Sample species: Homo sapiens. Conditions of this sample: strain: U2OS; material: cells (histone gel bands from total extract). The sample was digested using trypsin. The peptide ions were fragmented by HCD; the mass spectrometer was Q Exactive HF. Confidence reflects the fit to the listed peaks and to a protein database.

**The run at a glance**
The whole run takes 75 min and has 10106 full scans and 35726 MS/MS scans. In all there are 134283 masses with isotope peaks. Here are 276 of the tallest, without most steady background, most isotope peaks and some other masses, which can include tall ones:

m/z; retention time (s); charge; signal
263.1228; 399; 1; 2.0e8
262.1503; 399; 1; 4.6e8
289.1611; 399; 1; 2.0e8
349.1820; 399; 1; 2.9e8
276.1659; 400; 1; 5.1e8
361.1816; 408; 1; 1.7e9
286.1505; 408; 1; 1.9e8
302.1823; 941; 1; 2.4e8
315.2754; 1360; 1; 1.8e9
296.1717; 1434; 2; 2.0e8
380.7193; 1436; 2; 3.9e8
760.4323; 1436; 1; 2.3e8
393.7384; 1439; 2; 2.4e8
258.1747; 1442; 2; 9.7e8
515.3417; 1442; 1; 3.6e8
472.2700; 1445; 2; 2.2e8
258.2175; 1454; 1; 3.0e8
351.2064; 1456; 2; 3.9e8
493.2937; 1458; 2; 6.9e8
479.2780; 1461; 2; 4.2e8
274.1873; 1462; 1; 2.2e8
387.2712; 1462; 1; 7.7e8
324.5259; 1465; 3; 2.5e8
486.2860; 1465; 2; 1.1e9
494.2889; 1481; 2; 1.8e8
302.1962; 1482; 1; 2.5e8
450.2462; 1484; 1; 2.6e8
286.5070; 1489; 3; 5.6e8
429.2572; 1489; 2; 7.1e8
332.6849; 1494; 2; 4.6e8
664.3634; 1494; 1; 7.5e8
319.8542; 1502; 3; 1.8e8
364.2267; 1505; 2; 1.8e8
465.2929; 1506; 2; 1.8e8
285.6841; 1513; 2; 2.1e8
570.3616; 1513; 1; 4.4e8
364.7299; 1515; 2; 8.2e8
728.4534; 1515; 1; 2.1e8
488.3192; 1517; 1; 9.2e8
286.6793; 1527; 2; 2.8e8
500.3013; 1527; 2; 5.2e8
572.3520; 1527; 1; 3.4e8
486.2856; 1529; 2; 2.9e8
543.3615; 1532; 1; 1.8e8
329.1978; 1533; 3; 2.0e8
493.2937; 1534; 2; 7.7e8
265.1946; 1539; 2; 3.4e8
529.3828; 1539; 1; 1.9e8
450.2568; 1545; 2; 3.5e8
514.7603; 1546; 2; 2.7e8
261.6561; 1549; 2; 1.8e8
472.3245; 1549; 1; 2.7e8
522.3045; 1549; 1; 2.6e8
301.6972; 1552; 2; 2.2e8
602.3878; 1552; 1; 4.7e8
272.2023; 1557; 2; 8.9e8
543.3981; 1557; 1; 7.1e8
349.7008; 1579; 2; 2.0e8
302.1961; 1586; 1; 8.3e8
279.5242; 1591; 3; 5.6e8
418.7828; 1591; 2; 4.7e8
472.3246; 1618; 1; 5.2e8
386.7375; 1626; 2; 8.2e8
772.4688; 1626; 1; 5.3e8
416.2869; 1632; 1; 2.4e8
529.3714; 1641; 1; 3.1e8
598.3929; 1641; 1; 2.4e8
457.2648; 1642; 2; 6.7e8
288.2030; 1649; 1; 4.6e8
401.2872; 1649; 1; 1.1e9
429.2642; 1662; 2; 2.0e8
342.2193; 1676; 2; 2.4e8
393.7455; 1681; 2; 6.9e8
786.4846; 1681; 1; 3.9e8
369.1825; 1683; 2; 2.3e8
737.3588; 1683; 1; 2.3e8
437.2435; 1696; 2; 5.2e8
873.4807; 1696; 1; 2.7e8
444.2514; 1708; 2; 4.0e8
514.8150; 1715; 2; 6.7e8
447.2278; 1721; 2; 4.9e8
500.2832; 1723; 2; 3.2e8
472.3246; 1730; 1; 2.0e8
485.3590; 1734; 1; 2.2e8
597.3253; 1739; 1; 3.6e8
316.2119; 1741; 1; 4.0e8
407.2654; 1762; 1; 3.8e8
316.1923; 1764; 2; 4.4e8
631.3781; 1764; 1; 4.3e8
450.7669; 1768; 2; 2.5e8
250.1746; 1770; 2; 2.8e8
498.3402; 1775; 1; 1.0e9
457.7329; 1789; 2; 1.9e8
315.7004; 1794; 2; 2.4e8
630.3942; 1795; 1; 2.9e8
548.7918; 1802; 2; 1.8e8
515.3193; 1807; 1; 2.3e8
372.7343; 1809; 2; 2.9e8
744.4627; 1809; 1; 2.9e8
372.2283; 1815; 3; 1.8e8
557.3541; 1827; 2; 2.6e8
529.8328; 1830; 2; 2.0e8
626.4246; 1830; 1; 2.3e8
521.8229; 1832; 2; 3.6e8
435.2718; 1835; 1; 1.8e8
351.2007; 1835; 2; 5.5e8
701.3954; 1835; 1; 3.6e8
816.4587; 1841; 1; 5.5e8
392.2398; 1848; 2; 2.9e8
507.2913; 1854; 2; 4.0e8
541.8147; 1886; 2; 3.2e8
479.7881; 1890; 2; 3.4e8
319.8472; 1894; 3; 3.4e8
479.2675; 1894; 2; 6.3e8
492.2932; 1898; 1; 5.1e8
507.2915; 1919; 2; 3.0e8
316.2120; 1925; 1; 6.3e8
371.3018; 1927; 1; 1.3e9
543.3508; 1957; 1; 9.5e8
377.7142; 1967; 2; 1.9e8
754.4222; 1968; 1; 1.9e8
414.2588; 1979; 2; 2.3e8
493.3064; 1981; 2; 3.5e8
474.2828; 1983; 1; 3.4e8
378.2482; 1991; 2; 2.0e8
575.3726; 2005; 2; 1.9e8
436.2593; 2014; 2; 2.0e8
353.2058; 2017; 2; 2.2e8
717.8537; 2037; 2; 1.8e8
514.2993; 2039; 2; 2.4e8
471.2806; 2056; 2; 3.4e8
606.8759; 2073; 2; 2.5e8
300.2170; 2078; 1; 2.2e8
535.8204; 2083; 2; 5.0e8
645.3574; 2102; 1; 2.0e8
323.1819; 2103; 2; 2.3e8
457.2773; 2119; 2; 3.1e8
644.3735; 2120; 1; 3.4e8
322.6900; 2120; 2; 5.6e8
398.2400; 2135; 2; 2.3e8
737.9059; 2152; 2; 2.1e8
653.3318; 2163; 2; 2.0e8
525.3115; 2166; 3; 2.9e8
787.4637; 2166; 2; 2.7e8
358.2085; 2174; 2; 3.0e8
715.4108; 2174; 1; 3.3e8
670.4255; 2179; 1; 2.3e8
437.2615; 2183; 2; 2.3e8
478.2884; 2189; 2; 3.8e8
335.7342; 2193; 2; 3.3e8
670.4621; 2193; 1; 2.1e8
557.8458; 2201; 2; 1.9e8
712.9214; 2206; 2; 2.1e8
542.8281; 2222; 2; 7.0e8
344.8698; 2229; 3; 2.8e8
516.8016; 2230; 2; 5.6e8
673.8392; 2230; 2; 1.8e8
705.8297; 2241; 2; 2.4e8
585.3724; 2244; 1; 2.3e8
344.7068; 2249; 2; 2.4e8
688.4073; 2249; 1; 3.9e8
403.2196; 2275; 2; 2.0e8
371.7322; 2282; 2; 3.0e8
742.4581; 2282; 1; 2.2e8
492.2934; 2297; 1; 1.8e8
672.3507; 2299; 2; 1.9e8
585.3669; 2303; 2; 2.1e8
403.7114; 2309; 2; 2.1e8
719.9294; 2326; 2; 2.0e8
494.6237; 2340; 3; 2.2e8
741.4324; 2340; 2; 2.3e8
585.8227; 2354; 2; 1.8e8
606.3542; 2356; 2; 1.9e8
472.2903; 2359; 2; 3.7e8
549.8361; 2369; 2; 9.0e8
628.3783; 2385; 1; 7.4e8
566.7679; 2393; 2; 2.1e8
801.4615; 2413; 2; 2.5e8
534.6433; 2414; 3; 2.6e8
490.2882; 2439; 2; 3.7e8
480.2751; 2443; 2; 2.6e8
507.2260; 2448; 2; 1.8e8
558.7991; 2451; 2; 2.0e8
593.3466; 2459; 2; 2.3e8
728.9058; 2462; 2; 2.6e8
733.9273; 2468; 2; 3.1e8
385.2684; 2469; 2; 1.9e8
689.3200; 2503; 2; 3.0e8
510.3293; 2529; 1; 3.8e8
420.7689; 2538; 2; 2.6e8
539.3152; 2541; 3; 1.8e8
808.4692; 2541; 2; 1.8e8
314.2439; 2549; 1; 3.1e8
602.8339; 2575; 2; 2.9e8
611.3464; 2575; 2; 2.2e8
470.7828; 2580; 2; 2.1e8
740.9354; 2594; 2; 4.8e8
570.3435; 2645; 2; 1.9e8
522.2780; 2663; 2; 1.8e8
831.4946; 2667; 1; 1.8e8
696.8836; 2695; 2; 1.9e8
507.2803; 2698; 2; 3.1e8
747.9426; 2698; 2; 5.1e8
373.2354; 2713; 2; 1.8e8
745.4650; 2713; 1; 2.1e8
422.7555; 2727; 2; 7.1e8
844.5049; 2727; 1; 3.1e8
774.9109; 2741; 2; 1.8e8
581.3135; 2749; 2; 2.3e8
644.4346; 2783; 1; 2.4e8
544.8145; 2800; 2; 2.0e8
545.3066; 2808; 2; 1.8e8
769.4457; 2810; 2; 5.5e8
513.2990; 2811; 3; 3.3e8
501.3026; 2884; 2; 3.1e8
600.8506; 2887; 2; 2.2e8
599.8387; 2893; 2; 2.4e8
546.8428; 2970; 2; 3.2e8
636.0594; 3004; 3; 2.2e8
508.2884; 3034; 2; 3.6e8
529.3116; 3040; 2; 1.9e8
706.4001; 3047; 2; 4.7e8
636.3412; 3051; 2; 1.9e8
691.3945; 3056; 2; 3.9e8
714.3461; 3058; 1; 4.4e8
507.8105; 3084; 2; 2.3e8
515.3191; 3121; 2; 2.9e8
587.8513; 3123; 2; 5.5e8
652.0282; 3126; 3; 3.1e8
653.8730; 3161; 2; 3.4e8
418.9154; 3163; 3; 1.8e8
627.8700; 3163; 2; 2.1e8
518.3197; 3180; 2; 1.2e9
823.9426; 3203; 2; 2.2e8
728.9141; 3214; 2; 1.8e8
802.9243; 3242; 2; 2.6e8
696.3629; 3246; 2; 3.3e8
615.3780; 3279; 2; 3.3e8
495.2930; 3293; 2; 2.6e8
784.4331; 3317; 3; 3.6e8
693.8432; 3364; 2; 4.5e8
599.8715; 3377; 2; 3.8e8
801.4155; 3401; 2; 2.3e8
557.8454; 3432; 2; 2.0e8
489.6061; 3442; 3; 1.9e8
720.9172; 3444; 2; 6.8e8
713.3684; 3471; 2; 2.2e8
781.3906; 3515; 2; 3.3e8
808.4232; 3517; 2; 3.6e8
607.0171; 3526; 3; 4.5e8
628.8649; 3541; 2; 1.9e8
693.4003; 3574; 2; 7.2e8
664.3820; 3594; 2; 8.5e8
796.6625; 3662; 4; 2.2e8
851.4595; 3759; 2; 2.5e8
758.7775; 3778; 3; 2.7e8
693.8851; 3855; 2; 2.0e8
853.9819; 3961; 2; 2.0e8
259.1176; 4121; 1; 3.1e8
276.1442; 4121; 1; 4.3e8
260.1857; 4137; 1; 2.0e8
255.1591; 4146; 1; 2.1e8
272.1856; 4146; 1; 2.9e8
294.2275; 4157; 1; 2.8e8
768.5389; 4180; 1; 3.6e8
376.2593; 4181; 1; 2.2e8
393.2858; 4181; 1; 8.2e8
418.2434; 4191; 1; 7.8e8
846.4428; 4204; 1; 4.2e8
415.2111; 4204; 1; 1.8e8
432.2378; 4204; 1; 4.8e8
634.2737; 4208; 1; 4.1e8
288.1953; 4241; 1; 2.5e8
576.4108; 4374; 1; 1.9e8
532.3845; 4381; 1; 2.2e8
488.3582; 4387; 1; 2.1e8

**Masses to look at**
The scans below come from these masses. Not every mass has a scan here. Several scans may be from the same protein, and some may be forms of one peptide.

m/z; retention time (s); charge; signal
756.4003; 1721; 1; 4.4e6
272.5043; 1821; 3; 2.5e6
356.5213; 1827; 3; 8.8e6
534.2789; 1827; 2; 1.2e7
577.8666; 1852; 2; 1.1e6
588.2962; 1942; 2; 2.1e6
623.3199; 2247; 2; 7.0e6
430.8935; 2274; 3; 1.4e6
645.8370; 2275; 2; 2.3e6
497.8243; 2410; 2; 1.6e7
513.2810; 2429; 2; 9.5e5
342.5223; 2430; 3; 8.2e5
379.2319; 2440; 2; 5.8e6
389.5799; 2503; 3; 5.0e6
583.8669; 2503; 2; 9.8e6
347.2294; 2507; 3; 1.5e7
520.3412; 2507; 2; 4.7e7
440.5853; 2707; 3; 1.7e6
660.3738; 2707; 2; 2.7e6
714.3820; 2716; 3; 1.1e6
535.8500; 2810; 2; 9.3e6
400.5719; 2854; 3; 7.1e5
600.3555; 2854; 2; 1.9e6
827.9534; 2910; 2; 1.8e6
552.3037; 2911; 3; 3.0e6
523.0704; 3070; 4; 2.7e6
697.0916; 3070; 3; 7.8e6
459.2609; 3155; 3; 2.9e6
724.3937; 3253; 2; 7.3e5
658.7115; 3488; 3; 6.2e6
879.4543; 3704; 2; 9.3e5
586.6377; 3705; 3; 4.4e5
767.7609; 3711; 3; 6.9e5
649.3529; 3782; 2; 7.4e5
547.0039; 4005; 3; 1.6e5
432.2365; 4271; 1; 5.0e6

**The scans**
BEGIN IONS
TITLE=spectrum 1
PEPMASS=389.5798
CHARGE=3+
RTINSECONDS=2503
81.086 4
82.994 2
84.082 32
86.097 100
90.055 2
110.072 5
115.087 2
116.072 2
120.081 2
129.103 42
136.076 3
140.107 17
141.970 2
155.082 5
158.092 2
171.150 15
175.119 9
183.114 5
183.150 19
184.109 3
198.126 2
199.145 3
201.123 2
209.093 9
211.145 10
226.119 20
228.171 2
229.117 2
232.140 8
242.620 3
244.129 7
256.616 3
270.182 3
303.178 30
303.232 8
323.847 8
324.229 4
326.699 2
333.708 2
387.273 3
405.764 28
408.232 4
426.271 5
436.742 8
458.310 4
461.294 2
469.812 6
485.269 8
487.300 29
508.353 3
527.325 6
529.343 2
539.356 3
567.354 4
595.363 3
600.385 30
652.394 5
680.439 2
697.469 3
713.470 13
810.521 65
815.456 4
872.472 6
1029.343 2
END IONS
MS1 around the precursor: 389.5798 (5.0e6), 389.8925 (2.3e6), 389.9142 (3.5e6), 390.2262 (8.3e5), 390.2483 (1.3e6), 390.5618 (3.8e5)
Putative peptide: IDKPILK[+56.0262]AGR (fairly high, 90%)
Peak identities: Imm-K-NH3 84.082, Imm-L/I 86.097, y1-NH3 158.092, y1 175.119, int PI-CO 183.150, a2 201.123, int PI 211.145, b2 229.117, y2 232.140, int DK 244.129, y3 303.178, int PIL 324.229, y7^2 405.764, int LK[+56.0262]AG 426.271, y8-NH3^2 461.294, y8^2 469.812, y4 487.300, int PILK[+56.0262] 508.353, y9^2 527.325, a5 539.356, b5 567.354, y5 600.385, b6 680.439, y6 713.470, y7 810.521

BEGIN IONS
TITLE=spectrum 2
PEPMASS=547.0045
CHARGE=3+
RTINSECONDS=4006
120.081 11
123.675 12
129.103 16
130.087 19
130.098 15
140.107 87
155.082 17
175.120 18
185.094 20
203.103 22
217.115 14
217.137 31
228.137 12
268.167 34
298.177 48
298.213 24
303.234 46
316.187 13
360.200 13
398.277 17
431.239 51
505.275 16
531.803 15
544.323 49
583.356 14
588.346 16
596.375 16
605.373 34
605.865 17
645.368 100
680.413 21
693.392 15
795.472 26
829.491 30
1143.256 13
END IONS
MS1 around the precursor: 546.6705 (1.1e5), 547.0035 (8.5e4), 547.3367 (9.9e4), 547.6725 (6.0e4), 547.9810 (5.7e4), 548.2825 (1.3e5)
Putative peptide: TTLLPGLLK[+56.0262]TIAANR selected as M+1 (fairly high, 90%)
Peak identities: int PG 155.082, y1 175.120, b2-H2O 185.094, b2 203.103, int LPG 268.167, b3-H2O 298.177, int LK[+56.0262] 298.213, b3 316.187, y3 360.200, y4 431.239, y5 544.323, b6 583.356, y11-H2O^2 596.375, y11^2 605.373, y6 645.368, y7 829.491

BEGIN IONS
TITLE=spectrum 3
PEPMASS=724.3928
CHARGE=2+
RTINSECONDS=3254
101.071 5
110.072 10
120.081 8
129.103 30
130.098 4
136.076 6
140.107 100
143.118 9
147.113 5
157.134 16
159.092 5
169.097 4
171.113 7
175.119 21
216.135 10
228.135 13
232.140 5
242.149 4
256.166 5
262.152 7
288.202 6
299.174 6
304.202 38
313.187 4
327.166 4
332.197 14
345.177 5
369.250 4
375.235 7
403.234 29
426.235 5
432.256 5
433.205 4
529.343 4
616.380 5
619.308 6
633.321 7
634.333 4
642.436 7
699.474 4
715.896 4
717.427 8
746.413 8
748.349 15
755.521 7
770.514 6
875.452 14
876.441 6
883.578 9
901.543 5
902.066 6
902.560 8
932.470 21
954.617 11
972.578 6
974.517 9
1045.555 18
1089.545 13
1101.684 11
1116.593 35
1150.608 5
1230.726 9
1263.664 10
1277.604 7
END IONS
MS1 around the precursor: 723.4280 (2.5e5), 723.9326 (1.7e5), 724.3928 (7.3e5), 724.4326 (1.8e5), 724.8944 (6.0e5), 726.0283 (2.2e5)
Putative peptide: K[+56.0262]FALK[+56.0262]EEDISR (fairly high, 90%)
Peak identities: Imm-F 120.081, a1 157.134, y1 175.119, y2 262.152, a2 304.202, b2 332.197, int ALK[+56.0262] 369.250, y3 375.235, b3 403.234, y5 619.308, y6 748.349, y7 932.470, y8 1045.555, y9 1116.593, y10 1263.664

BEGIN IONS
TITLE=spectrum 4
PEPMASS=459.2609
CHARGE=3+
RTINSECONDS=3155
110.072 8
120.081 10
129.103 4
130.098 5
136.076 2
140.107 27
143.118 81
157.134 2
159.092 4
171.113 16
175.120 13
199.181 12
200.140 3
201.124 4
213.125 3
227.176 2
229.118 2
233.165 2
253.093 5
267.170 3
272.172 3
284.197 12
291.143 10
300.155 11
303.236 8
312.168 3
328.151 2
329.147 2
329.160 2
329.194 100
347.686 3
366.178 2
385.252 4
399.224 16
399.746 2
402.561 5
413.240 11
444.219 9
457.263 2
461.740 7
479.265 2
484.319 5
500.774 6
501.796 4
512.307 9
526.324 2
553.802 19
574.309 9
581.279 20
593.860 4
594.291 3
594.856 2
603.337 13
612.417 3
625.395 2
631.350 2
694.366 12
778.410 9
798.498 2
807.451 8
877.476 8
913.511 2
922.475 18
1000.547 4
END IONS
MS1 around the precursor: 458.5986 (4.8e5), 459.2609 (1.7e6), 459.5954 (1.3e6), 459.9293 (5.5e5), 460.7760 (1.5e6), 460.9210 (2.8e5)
Putative peptide: GIVK[+56.0262]DIIHDPGR (fairly high, 90%)
Peak identities: Imm-H 110.072, a2 143.118, b2 171.113, y1 175.120, int II-CO 199.181, int DI-CO 201.124, int II 227.176, int DI 229.118, int HD 253.093, int VK[+56.0262] 284.197, y5^2 291.143, int K[+56.0262]D 300.155, y3-NH3 312.168, y3 329.194, y6^2 347.686, int IHD 366.178, int VK[+56.0262]D 399.224, y10^3 402.561, int K[+56.0262]DI 413.240, y4 444.219, y8^2 461.740, int DIIH 479.265, int IVK[+56.0262]D 512.307, int K[+56.0262]DII 526.324, y9^2 553.802, y5 581.279, y10^2 603.337, y6 694.366, y7 807.451, y8 922.475

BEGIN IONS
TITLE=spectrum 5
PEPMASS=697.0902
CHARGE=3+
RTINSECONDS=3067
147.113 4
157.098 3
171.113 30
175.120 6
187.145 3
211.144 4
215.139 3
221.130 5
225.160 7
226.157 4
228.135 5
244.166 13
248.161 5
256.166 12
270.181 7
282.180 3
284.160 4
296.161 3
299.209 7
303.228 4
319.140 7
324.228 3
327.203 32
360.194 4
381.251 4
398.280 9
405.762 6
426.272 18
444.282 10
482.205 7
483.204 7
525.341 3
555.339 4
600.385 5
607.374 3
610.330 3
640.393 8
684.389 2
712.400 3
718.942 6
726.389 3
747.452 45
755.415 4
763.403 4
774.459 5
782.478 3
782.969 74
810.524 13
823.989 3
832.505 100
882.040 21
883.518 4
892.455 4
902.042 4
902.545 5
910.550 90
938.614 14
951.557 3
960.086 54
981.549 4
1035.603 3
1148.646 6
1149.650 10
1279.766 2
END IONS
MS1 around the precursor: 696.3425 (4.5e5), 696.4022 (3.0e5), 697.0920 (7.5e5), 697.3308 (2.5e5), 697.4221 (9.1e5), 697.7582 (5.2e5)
Compared with scan 1, the neutral mass is about 922.53 Da heavier. The peaks in common include scan 1's y1, y5, y7 and y7^2.
Putative peptide: AVVGVVAGGGRIDKPILK[+56.0262]AGR (fairly high, 85%)
Peak identities: int VG 157.098, b2 171.113, y1 175.120, int PI 211.144, int KP 226.157, int VAG 228.135, int K[+56.0262]A 256.166, b3 270.181, a4 299.209, int PIL 324.228, b4 327.203, a5 398.280, y7^2 405.762, b5 426.272, b6 525.341, y5 600.385, y19^3 640.393, y13^2 718.942, y14^2 747.452, y15-NH3^2 774.459, y15^2 782.969, y7 810.524, y16-NH3^2 823.989, y16^2 832.505, y17^2 882.040, y18-NH3^2 902.042, y18-NH3^2 M+1 902.545, y18^2 910.550, y8 938.614, y19^2 960.086

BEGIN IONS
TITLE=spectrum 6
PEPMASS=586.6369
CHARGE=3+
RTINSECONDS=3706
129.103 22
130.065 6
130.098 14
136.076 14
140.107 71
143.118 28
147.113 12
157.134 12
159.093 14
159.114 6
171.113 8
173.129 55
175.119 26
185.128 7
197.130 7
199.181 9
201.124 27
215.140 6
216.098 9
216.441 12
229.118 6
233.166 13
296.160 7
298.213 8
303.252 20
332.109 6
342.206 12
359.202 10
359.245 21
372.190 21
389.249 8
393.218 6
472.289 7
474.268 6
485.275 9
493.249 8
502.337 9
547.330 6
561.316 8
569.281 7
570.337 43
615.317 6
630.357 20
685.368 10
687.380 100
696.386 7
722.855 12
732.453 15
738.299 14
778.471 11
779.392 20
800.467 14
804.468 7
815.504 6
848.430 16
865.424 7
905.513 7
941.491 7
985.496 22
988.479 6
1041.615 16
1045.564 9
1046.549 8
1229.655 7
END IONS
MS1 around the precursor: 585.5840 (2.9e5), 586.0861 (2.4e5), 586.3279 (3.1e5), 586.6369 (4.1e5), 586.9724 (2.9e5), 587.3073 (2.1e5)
Putative peptide: SLLSQMLHYDPNK[+56.0262]R (fairly high, 90%)
Peak identities: Imm-Y 136.076, a2 173.129, y1 175.119, b2 201.124, y2 359.245, y7^2 493.249, y4 570.337, y9^2 615.317, y5 685.368, y11^2 722.855, y12^2 779.392, y6 848.430, y7 985.496

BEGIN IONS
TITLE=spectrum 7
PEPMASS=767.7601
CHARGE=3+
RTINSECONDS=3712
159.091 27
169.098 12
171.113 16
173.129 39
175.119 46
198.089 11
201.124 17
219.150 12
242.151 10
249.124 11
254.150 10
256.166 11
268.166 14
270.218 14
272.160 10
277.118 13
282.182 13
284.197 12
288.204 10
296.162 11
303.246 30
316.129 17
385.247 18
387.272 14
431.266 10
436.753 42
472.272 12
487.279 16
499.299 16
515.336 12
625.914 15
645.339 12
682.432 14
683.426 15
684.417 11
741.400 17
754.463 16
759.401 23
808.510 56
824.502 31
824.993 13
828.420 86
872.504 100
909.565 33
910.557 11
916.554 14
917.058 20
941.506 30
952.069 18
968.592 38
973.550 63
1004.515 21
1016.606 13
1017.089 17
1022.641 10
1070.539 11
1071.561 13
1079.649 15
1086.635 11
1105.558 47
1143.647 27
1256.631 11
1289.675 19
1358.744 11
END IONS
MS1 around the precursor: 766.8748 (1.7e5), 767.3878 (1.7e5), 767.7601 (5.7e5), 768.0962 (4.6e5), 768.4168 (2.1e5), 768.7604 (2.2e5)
Putative peptide: TVK[+56.0262]SVGMIAGGTGITPM[+15.9949]LQVIR (fairly high, 90%)
Peak identities: int GI 171.113, a2 173.129, y1 175.119, b2 201.124, int LQ 242.151, int K[+56.0262]S-H2O 254.150, int K[+56.0262]S 272.160, int VK[+56.0262] 284.197, y2 288.204, b3 385.247, y3 387.272, b8^2 436.753, b4 472.272, y8^2 487.279, y4 515.336, b7-H2O 741.400, b7 759.401, y7-CH4SO 808.510, b17-H2O^2 828.420, b8 872.504, y8 973.550, y9-CH4SO 1022.641, y9 1086.635, y10 1143.647, y13 1358.744

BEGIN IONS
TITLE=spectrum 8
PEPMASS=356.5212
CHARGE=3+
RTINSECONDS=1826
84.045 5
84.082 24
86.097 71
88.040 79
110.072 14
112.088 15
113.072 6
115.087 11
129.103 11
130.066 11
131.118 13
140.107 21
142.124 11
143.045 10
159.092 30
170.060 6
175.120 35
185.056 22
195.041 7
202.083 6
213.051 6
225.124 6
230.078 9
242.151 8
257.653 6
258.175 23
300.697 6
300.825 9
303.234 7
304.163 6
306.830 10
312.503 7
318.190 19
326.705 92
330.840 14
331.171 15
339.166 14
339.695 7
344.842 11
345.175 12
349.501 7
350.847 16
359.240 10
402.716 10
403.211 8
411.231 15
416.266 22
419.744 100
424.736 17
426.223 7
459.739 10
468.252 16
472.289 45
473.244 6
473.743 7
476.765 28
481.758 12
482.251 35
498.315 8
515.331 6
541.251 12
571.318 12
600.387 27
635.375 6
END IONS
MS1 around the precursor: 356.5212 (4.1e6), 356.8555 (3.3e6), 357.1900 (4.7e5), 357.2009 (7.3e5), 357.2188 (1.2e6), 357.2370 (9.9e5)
Putative peptide: DNWHK[+56.0262]RR (fairly high, 90%)
Peak identities: a1 88.040, Imm-H 110.072, Imm-R-NH3 112.088, Imm-W 159.092, y1 175.120, a2 202.083, b2-NH3 213.051, b2 230.078, y3^2 258.175, y4-NH3^2 318.190, y4^2 326.705, p-NH3^3 350.847, y5-NH3^2 411.231, y5^2 419.744, y6-NH3^2 468.252, y6^2 476.765, y3-NH3 498.315, y4-NH3 635.375

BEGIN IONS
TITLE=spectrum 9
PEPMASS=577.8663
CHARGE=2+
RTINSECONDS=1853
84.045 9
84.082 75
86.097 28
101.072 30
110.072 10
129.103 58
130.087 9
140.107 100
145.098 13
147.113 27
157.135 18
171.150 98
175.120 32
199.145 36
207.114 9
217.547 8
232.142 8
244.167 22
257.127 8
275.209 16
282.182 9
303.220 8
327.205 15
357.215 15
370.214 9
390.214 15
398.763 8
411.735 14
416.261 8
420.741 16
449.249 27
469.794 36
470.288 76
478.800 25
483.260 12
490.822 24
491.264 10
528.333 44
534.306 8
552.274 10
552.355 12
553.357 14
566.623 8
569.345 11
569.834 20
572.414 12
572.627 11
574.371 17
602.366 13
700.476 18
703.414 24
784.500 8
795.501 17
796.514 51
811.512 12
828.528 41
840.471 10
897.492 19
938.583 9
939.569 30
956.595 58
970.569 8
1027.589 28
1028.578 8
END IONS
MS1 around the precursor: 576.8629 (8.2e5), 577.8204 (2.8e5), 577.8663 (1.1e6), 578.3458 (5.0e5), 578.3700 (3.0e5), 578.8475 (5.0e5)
Putative peptide: VVQQQK[+56.0262]LKK (fairly high, 90%)
Peak identities: Imm-Q-NH3 84.045, Imm-K-NH3 84.082, Imm-L/I 86.097, Imm-Q 101.072, y1-H2O 129.103, y1-NH3 130.087, y1 147.113, a2 171.150, b2 199.145, y2 275.209, b3 327.205, y7-NH3^2 470.288, y7^2 478.800, y8^2 528.333, y4 572.414, y5 700.476, y6-NH3 811.512, y6 828.528, y7-NH3 939.569, y7 956.595

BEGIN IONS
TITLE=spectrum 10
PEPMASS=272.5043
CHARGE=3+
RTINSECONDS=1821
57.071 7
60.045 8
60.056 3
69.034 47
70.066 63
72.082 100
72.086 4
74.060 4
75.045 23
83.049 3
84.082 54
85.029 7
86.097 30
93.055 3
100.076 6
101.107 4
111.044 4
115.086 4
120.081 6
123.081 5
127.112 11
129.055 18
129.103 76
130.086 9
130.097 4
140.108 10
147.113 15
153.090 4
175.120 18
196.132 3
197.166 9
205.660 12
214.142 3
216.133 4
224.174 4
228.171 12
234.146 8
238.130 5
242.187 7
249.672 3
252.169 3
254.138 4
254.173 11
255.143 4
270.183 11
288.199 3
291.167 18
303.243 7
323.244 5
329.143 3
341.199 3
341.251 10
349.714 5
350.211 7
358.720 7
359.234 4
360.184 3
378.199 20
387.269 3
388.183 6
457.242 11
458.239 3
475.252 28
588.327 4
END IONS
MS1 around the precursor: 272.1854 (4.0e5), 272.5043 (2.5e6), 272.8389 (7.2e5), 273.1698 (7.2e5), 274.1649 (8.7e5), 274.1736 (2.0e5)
Putative peptide: VKLPSGSK (high, 99%)
Peak identities: Imm-S 60.045, Imm-P 70.066, Imm-V 72.082, y1^2 74.060, Imm-K-NH3 84.082, Imm-L/I 86.097, Imm-K 101.107, y1-H2O 129.103, y1-NH3 130.086, y1 147.113, y2-H2O 216.133, b2 228.171, y2 234.146, y5^2 238.130, int KL 242.187, y3 291.167, b3-H2O 323.244, y7-H2O^2 349.714, y7^2 358.720, y4 378.199, y5-H2O 457.242, y5 475.252

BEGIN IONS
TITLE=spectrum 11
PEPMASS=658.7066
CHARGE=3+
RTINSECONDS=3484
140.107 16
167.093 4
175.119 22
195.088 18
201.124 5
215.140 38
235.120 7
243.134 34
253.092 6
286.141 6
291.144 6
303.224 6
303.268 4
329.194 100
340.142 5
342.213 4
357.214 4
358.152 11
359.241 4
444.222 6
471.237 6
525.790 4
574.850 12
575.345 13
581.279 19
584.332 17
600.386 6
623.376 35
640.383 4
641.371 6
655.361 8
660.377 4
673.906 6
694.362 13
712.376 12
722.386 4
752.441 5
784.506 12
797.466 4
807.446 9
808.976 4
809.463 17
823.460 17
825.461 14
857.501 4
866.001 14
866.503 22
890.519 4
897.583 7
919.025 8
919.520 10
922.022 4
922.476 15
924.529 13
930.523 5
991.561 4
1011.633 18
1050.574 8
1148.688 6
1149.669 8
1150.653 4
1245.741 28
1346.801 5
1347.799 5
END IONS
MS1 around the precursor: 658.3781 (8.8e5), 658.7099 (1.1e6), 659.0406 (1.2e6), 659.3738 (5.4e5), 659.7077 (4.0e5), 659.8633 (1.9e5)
Compared with scan 4, this peptide measures about 598.34 Da heavier. The peaks in common include that scan's y1, y3, y4, y5, y5^2, y6, y7 and y8.
Putative peptide: HGYIK[+56.0262]GIVKDIIHDPGR (fairly high, 90%)
Peak identities: a2 167.093, y1 175.119, b2 195.088, int HD 253.092, y5^2 291.144, y3 329.194, b3-H2O 340.142, int KDI 357.214, b3 358.152, y4 444.222, b4 471.237, y9^2 525.790, y5 581.279, b10^2 584.332, b5 655.361, y12^2 660.377, y6 694.362, b6 712.376, y13^2 752.441, a7 797.466, y7 807.446, y14^2 808.976, b14^2 823.460, b7 825.461, y15^2 890.519, y16^2 919.025, y16^2 M+1 919.520, y8 922.476, b8 924.529, y9 1050.574

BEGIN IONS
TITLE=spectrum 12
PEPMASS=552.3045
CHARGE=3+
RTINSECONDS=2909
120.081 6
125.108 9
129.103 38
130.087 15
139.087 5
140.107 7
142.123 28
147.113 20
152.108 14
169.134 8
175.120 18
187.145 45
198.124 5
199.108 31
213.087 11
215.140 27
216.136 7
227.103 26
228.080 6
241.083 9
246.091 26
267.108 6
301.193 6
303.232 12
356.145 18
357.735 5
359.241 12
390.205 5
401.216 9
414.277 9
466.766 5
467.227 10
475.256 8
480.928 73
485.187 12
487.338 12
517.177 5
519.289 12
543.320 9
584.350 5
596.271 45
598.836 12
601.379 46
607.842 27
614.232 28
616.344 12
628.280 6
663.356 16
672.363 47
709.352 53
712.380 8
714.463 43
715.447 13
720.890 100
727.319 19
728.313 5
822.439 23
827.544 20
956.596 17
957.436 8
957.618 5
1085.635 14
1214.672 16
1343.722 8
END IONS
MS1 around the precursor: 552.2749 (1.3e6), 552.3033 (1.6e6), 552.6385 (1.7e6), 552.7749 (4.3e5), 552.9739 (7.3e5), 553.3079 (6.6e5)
Putative peptide: LTPEEEEILNKK[+56.0262]R (fairly high, 85%)
Peak identities: y1 175.120, a2 187.145, int TP 199.108, b2 215.140, int PE 227.103, y4^2 301.193, int PEE 356.145, y5^2 357.735, y2 359.241, y6^2 414.277, y11^3 480.928, int PEEE 485.187, y3 487.338, int EEEE 517.177, y8^2 543.320, y4-NH3 584.350, y9-H2O^2 598.836, y4 601.379, y9^2 607.842, int PEEEE 614.232, y10-H2O^2 663.356, y10^2 672.363, y11-NH3^2 712.380, y5 714.463, y11^2 720.890, int PEEEEI 727.319, y6 827.544, y7 956.596, y8 1085.635, y9 1214.672, y10 1343.722

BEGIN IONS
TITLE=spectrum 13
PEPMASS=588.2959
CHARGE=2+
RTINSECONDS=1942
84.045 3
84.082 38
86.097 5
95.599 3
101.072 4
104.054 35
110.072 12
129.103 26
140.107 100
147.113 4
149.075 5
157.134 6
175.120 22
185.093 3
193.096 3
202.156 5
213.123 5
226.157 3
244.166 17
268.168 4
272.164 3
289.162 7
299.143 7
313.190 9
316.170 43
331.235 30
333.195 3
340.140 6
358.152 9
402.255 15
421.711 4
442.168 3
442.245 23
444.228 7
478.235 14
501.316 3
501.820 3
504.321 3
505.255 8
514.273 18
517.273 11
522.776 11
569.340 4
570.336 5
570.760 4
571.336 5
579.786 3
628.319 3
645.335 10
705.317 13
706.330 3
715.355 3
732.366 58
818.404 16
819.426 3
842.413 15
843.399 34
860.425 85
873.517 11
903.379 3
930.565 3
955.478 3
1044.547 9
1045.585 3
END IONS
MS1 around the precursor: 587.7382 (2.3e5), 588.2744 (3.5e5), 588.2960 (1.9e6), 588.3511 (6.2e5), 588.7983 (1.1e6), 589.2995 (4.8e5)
Putative peptide: MK[+56.0262]QSQDLNR (fairly high, 90%)
Peak identities: Imm-Q-NH3 84.045, Imm-L/I 86.097, Imm-Q 101.072, Imm-M 104.054, y1 175.120, y2 289.162, b2-NH3 299.143, int K[+56.0262]Q 313.190, b2 316.170, y7-H2O^2 421.711, b3 444.228, y4 517.273, y8^2 522.776, p-NH3^2 579.786, y5 645.335, y6 732.366, y7-H2O 842.413, y7-NH3 843.399, y7 860.425, y8 1044.547

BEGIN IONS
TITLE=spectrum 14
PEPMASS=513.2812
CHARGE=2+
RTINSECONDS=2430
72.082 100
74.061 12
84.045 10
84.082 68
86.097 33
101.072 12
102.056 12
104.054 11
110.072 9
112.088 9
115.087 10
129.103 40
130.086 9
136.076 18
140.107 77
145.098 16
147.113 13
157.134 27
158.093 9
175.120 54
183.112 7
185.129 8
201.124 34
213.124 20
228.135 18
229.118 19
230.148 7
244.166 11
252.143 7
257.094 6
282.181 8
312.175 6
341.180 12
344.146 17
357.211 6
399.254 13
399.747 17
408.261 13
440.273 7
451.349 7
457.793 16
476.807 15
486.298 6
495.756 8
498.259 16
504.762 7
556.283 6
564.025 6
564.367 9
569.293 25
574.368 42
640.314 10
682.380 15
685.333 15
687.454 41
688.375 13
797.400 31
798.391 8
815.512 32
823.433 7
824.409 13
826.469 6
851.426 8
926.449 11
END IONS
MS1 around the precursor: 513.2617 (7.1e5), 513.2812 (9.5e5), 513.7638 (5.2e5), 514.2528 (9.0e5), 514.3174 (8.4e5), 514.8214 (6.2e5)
Putative peptide: ALREAFYR (high, 99%)
Peak identities: Imm-E-H2O 84.045, Imm-L/I 86.097, Imm-E 102.056, Imm-R-NH3 112.088, Imm-Y 136.076, a2 157.134, y1-NH3 158.093, y1 175.120, b2 185.129, p-NH3^2 504.762, y4 556.283, y5 685.333, b6 688.375, y6-H2O 823.433, y6-NH3 824.409, b7 851.426
Likely interfering peptide: VEDLAWHR/2 at m/z 513.26, with b2 229.118, y2 312.175, b3 344.146, y3 498.259, y4 569.293, y5 682.380, y6 797.400, y7 926.449

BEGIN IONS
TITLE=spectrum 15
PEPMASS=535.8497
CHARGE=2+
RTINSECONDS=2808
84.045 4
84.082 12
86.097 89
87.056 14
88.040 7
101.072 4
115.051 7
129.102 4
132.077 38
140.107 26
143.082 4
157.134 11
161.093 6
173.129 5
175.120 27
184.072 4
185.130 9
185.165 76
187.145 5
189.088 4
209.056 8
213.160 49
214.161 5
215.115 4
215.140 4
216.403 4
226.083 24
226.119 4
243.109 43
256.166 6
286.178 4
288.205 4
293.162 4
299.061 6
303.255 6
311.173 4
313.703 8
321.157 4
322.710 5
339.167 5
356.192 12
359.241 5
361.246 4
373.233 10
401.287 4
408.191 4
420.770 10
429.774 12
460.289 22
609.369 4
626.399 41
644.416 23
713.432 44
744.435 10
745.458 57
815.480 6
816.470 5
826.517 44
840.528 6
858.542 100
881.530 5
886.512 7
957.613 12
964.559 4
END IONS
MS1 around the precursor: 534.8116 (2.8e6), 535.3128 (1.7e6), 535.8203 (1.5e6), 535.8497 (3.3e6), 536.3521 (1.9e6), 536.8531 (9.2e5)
Putative peptide: IVLTK[+56.0262]TK[+56.0262]R (fairly high, 90%)
Peak identities: Imm-L/I 86.097, y1 175.120, a2 185.165, int LT-CO 187.145, b2 213.160, b2 M+1 214.161, int LT 215.140, int TK[+56.0262] 286.178, y4-H2O^2 313.703, y4^2 322.710, y2 359.241, y5^2 373.233, y6-H2O^2 420.770, y6^2 429.774, y3 460.289, y4-H2O 626.399, y4 644.416, y5 745.458, y6-H2O 840.528, y6 858.542, y7 957.613

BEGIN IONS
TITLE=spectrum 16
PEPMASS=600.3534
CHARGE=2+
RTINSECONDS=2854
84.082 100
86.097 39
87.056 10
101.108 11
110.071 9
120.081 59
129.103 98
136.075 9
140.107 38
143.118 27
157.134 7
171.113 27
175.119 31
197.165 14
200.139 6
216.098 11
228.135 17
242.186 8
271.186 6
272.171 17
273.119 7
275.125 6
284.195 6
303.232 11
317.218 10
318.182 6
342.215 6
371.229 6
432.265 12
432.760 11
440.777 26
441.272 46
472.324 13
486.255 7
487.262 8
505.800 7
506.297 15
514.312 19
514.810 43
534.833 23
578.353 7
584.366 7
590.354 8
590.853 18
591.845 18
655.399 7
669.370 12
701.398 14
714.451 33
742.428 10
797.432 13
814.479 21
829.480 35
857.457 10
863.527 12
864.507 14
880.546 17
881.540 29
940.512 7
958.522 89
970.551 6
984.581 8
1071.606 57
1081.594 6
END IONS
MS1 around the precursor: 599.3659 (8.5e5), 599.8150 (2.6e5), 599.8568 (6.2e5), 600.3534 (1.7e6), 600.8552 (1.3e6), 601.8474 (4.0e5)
Putative peptide: KLEDLELK[+56.0262]R (fairly high, 90%)
Peak identities: Imm-K-NH3 84.082, Imm-L/I 86.097, a1 101.108, y1 175.119, b2 242.186, y2-NH3 342.215, b3 371.229, y3 472.324, b4 486.255, p-NH3^2 591.845, y5 714.451, y6 829.480, y7-H2O 940.512, y7 958.522, y8 1071.606

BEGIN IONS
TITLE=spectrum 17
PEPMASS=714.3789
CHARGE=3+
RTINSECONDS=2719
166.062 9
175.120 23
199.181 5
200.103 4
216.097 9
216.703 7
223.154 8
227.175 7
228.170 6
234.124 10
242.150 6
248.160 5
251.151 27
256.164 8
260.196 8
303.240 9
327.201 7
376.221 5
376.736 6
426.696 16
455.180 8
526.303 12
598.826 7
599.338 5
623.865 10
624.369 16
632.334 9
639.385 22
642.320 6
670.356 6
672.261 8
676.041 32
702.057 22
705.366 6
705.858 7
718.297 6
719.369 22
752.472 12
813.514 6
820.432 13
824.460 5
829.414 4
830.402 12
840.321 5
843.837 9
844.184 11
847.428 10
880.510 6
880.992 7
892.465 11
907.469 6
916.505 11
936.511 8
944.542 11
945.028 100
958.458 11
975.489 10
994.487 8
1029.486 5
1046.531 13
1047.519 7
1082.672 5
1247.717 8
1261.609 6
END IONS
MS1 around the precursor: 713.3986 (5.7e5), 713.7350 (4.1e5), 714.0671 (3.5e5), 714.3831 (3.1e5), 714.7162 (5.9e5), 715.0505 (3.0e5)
Putative peptide: K[+56.0262]AAAQLLQSQAQQSGAQQTK (fairly high, 85%); alternatively [+56.0262]-KAAAQLLQSQAQQSGAQQTK (very low, 5%)
Positional isomers that this scan does not fully resolve.
Peak identities for the first candidate: int SGA 216.097, a2 228.170, y2 248.160, b2 256.164, b3 327.201, y3 376.221, b7^2 376.736, b5 526.303, y6 632.334, b6 639.385, y7 719.369, b7 752.472, y8-H2O 829.414, y8-NH3 830.402, y8 847.428, b8 880.510, y9-NH3 958.458, y9 975.489, y10-NH3 1029.486, y10 1046.531, y12 1261.609

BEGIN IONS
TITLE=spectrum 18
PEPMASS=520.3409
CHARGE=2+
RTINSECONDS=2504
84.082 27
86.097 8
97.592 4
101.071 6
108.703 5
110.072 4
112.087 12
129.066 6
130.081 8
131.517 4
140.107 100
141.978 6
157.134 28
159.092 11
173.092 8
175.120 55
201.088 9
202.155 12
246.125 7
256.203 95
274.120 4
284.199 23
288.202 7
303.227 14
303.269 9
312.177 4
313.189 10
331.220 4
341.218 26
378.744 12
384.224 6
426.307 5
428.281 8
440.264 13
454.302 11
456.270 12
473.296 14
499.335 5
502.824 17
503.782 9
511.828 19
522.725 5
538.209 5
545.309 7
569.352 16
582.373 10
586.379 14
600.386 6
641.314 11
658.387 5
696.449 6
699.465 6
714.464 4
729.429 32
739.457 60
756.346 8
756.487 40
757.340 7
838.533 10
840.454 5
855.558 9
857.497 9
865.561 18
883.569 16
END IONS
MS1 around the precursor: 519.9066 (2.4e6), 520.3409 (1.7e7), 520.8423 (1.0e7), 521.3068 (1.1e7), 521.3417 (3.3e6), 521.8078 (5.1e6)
Putative peptide: K[+56.0262]VGLIAARR (fairly high, 85%); alternatively [+56.0262]-KVGLIAARR (very low, 5%)
Positional isomers that this scan does not fully resolve.
Peak identities for the first candidate: Imm-L/I 86.097, Imm-R-NH3 112.087, a1 157.134, y1 175.120, a2 256.203, b2 284.199, y2 331.220, b3 341.218, y7^2 378.744, a4 426.307, y8^2 428.281, b4 454.302, y4-NH3 456.270, y4 473.296, p-NH3^2 511.828, y5-NH3 569.352, y5 586.379, y6 699.465, y7-NH3 739.457, y7 756.487, y8-NH3 838.533, y8 855.558, b8 865.561

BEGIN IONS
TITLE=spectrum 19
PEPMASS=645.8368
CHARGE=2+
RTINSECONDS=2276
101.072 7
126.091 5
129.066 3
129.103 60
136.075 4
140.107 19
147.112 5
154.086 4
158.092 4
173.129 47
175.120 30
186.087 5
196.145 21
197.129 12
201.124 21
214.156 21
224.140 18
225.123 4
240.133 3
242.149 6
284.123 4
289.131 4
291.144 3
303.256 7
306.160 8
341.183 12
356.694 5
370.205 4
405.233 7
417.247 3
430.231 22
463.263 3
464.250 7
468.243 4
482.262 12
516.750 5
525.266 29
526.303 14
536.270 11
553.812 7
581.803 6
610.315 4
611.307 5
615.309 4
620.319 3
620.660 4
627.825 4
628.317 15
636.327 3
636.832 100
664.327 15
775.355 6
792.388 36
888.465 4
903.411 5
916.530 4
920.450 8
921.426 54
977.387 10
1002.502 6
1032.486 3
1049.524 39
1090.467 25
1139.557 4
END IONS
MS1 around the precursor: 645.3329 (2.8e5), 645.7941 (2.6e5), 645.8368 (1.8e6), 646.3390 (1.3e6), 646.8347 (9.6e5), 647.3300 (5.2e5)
Putative peptide: QLKEQQMVMR (high, 99%)
Peak identities: a1 101.072, y1-NH3 158.092, y1 175.120, a2 214.156, b2-H2O 224.140, b2-NH3 225.123, b2 242.149, y2-NH3 289.131, y2 306.160, y3 405.233, b4-NH3 482.262, y8-NH3^2 516.750, y8^2 525.266, y4 536.270, y9^2 581.803, b5-NH3 610.315, p-H2O^2 636.832, y5 664.327, y6-NH3 775.355, y6 792.388, y7-H2O 903.411, y7 921.426, y8 1049.524

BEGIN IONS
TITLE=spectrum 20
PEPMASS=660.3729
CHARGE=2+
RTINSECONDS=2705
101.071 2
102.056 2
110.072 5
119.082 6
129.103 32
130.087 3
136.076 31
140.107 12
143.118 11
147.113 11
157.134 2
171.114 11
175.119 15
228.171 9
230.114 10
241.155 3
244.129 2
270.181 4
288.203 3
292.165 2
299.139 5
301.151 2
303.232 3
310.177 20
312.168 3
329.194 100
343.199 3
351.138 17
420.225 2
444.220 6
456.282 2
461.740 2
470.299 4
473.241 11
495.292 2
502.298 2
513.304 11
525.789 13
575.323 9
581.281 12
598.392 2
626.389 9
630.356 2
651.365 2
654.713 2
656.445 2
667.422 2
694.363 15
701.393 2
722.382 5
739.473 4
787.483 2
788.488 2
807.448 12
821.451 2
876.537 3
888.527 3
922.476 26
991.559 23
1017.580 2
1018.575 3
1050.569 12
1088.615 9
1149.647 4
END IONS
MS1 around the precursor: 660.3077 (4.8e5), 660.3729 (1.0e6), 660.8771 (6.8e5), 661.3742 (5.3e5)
Compared with scan 4, this peptide measures about 56.03 Da lighter. Shared peaks include that scan's y1, y3, y4, y5, y6, y7, y8 and y8^2. Shifted by that mass, divided by the ion's charge: that scan's y9^2 to 525.789, y10^2 to 575.323.
Putative peptide: GIVKDIIHDPGR (high, 99%)
Peak identities: Imm-H 110.072, a2 143.118, b2 171.114, y1 175.119, int VK 228.171, int KD 244.129, b3 270.181, y3-NH3 312.168, y3 329.194, int VKD 343.199, y4 444.220, int IVKD 456.282, y8^2 461.740, int KDII 470.299, b5-H2O 495.292, b5 513.304, y9^2 525.789, y10^2 575.323, y5 581.281, a6 598.392, b6 626.389, p-H2O^2 651.365, y6 694.363, b7 739.473, y7 807.448, b8 876.537, y8 922.476, b9 991.559, y9 1050.569, b10 1088.615, y10 1149.647

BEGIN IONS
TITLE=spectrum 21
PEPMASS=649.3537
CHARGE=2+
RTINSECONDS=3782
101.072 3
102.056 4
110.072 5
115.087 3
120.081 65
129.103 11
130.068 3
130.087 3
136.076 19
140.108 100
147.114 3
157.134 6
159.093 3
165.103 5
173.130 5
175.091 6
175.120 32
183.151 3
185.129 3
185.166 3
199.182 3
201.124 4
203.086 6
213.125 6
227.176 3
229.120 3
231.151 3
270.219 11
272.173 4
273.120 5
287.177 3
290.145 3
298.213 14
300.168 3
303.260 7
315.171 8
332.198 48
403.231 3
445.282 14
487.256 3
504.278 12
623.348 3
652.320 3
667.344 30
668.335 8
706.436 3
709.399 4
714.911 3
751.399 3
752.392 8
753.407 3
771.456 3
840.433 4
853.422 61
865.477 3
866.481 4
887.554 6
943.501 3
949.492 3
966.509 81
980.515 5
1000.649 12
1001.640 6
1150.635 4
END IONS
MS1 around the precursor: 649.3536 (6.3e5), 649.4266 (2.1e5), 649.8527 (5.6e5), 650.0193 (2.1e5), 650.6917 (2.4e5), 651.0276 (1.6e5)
Putative peptide: FK[+56.0262]LWYTLDR (fairly high, 90%)
Peak identities: Imm-F 120.081, Imm-Y 136.076, Imm-W 159.093, y1 175.120, int LD-CO 201.124, int LD 229.120, int K[+56.0262]L-CO 270.219, y2-NH3 273.120, y2 290.145, int K[+56.0262]L 298.213, b2-NH3 315.171, b2 332.198, y3 403.231, b3 445.282, y4-NH3 487.256, y4 504.278, y5 667.344, y6 853.422, y7 966.509, y8 1150.635

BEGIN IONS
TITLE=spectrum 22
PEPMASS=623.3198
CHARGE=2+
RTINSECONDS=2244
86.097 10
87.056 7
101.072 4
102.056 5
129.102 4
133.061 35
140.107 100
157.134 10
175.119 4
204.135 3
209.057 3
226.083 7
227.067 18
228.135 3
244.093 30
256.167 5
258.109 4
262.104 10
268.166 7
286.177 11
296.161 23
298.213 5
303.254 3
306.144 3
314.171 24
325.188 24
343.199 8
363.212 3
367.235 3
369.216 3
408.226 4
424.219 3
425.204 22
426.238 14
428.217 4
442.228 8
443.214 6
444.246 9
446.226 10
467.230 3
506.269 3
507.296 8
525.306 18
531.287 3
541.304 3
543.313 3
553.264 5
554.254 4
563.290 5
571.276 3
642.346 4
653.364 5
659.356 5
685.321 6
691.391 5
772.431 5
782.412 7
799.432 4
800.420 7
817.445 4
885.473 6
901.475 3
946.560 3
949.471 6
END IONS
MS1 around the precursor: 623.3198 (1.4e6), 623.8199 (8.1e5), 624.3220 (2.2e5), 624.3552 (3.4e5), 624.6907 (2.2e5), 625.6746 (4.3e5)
Putative peptide: GTK[+56.0262]TVQEK[+56.0262]EN (fairly high, 90%)
Peak identities: Imm-N 87.056, Imm-Q 101.072, Imm-E 102.056, y1 133.061, y2-H2O 244.093, y2 262.104, b3-H2O 325.188, b3 343.199, int QEK[+56.0262]-H2O 424.219, int EK[+56.0262]E-H2O 425.204, b4-H2O 426.238, y3-H2O 428.217, int QEK[+56.0262] 442.228, int EK[+56.0262]E 443.214, b4 444.246, y3 446.226, b5-H2O 525.306, int VQEK[+56.0262] 541.304, b5 543.313, int QEK[+56.0262]E 571.276, b6-H2O 653.364, y5-H2O 685.321, b7-H2O 782.412, b7 800.420

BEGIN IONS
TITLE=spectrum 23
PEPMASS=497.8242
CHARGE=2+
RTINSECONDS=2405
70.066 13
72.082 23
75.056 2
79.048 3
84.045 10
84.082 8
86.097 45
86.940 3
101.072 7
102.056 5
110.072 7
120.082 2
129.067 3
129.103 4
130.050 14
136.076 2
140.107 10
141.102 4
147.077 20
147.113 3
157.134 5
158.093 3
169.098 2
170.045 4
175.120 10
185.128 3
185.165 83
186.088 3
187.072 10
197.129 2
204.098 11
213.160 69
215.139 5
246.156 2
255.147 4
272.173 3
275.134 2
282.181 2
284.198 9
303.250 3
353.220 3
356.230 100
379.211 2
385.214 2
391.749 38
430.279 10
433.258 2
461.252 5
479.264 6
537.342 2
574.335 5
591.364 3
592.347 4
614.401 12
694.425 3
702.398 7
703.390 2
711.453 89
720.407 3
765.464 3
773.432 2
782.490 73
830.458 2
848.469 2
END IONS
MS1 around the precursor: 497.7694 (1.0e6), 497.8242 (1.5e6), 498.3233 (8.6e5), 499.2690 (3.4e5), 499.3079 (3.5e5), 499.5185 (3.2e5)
Putative peptide: VIAPK[+56.0262]K[+56.0262]AR (fairly high, 90%)
Peak identities: Imm-P 70.066, Imm-V 72.082, Imm-L/I 86.097, int AP-CO 141.102, int IA-CO 157.134, y1-NH3 158.093, int AP 169.098, y1 175.120, int IA 185.128, a2 185.165, b2 213.160, y2 246.156, int PK[+56.0262] 282.181, b3 284.198, int APK[+56.0262] 353.220, y5^2 356.230, y6^2 391.749, y3 430.279, int APK[+56.0262]K[+56.0262] 537.342, y4 614.401, y5-NH3 694.425, y5 711.453, y6-NH3 765.464, y6 782.490

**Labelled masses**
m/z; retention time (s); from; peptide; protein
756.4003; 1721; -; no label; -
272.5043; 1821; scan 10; VKLPSGSK; RPL8
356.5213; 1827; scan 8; DNWHK[+56.0262]RR; RPS8
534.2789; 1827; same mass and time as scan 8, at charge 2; DNWHK[+56.0262]RR; RPS8
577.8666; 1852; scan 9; VVQQQK[+56.0262]LKK; C19orf53
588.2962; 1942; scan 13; MK[+56.0262]QSQDLNR; MTFR1L
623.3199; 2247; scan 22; GTK[+56.0262]TVQEK[+56.0262]EN; RPL8
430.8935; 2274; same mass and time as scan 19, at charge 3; QLKEQQMVMR; SEC61A1 (or a close relative)
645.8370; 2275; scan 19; QLKEQQMVMR; SEC61A1 (or a close relative)
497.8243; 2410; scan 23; VIAPK[+56.0262]K[+56.0262]AR; C19orf53 (or a close relative)
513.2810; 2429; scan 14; ALREAFYR; SEC61A1 (or a close relative)
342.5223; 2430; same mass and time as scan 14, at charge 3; ALREAFYR; SEC61A1 (or a close relative)
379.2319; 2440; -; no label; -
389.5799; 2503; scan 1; IDKPILK[+56.0262]AGR; RPL8
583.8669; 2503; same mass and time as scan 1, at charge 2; IDKPILK[+56.0262]AGR; RPL8
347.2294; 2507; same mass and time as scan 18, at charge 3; K[+56.0262]VGLIAARR (site uncertain); RPL8
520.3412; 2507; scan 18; K[+56.0262]VGLIAARR (site uncertain); RPL8
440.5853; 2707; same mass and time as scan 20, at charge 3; GIVKDIIHDPGR; RPL8
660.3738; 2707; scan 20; GIVKDIIHDPGR; RPL8
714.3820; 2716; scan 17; K[+56.0262]AAAQLLQSQAQQSGAQQTK (site uncertain); SEPTIN11
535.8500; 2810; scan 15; IVLTK[+56.0262]TK[+56.0262]R; NUDCD2
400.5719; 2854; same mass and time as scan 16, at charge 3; KLEDLELK[+56.0262]R; PPP2R5E
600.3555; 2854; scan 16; KLEDLELK[+56.0262]R; PPP2R5E
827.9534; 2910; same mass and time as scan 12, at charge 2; LTPEEEEILNKK[+56.0262]R; RPS8
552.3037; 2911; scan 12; LTPEEEEILNKK[+56.0262]R; RPS8
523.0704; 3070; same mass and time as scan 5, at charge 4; AVVGVVAGGGRIDKPILK[+56.0262]AGR; RPL8
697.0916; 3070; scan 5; AVVGVVAGGGRIDKPILK[+56.0262]AGR; RPL8
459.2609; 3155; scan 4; GIVK[+56.0262]DIIHDPGR; RPL8
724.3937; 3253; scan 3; K[+56.0262]FALK[+56.0262]EEDISR; MTFR1L
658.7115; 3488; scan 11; HGYIK[+56.0262]GIVKDIIHDPGR; RPL8
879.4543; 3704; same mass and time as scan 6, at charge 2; SLLSQMLHYDPNK[+56.0262]R; CDK2
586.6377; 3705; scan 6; SLLSQMLHYDPNK[+56.0262]R; CDK2
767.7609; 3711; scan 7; TVK[+56.0262]SVGMIAGGTGITPM[+15.9949]LQVIR; CYB5R3
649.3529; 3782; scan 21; FK[+56.0262]LWYTLDR; CYB5R3
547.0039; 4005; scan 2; TTLLPGLLK[+56.0262]TIAANR selected as M+1; FARSB
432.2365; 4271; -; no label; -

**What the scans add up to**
- Scans 1, 4, 5, 10, 11, 18, 20 and 22: 7 peptides of Large ribosomal subunit protein uL2 (RPL8, P62917). These scans cover residues 38-54, 148-155, 164-184, 234-242 and 248-257 of its 257 residues.
- Scans 3 and 13: 2 peptides of Mitochondrial fission regulator 1-like (MTFR1L, Q9H019). These scans cover residues 252-260 and 279-289 of its 292 residues.
- Scans 7 and 21: 2 peptides of NADH-cytochrome b5 reductase 3 (CYB5R3, P00387). These scans cover residues 171-192 and 233-241 of its 301 residues.
- Scans 8 and 12: 2 peptides of Small ribosomal subunit protein eS8 (RPS8, P62241). These scans cover residues 6-12 and 129-141 of its 208 residues.
- Scans 9 and 23: 2 peptides of Leydig cell tumor 10 kDa protein homolog (C19orf53, Q9UNZ5). These scans cover residues 35-51 of its 99 residues. 1 of the peptides could also come from a close relative.
- Scans 14 and 19: 2 peptides of Protein transport protein Sec61 subunit alpha isoform 1 (SEC61A1, P61619). These scans cover residues 229-236 and 393-402 of its 476 residues. Each could also come from a close relative.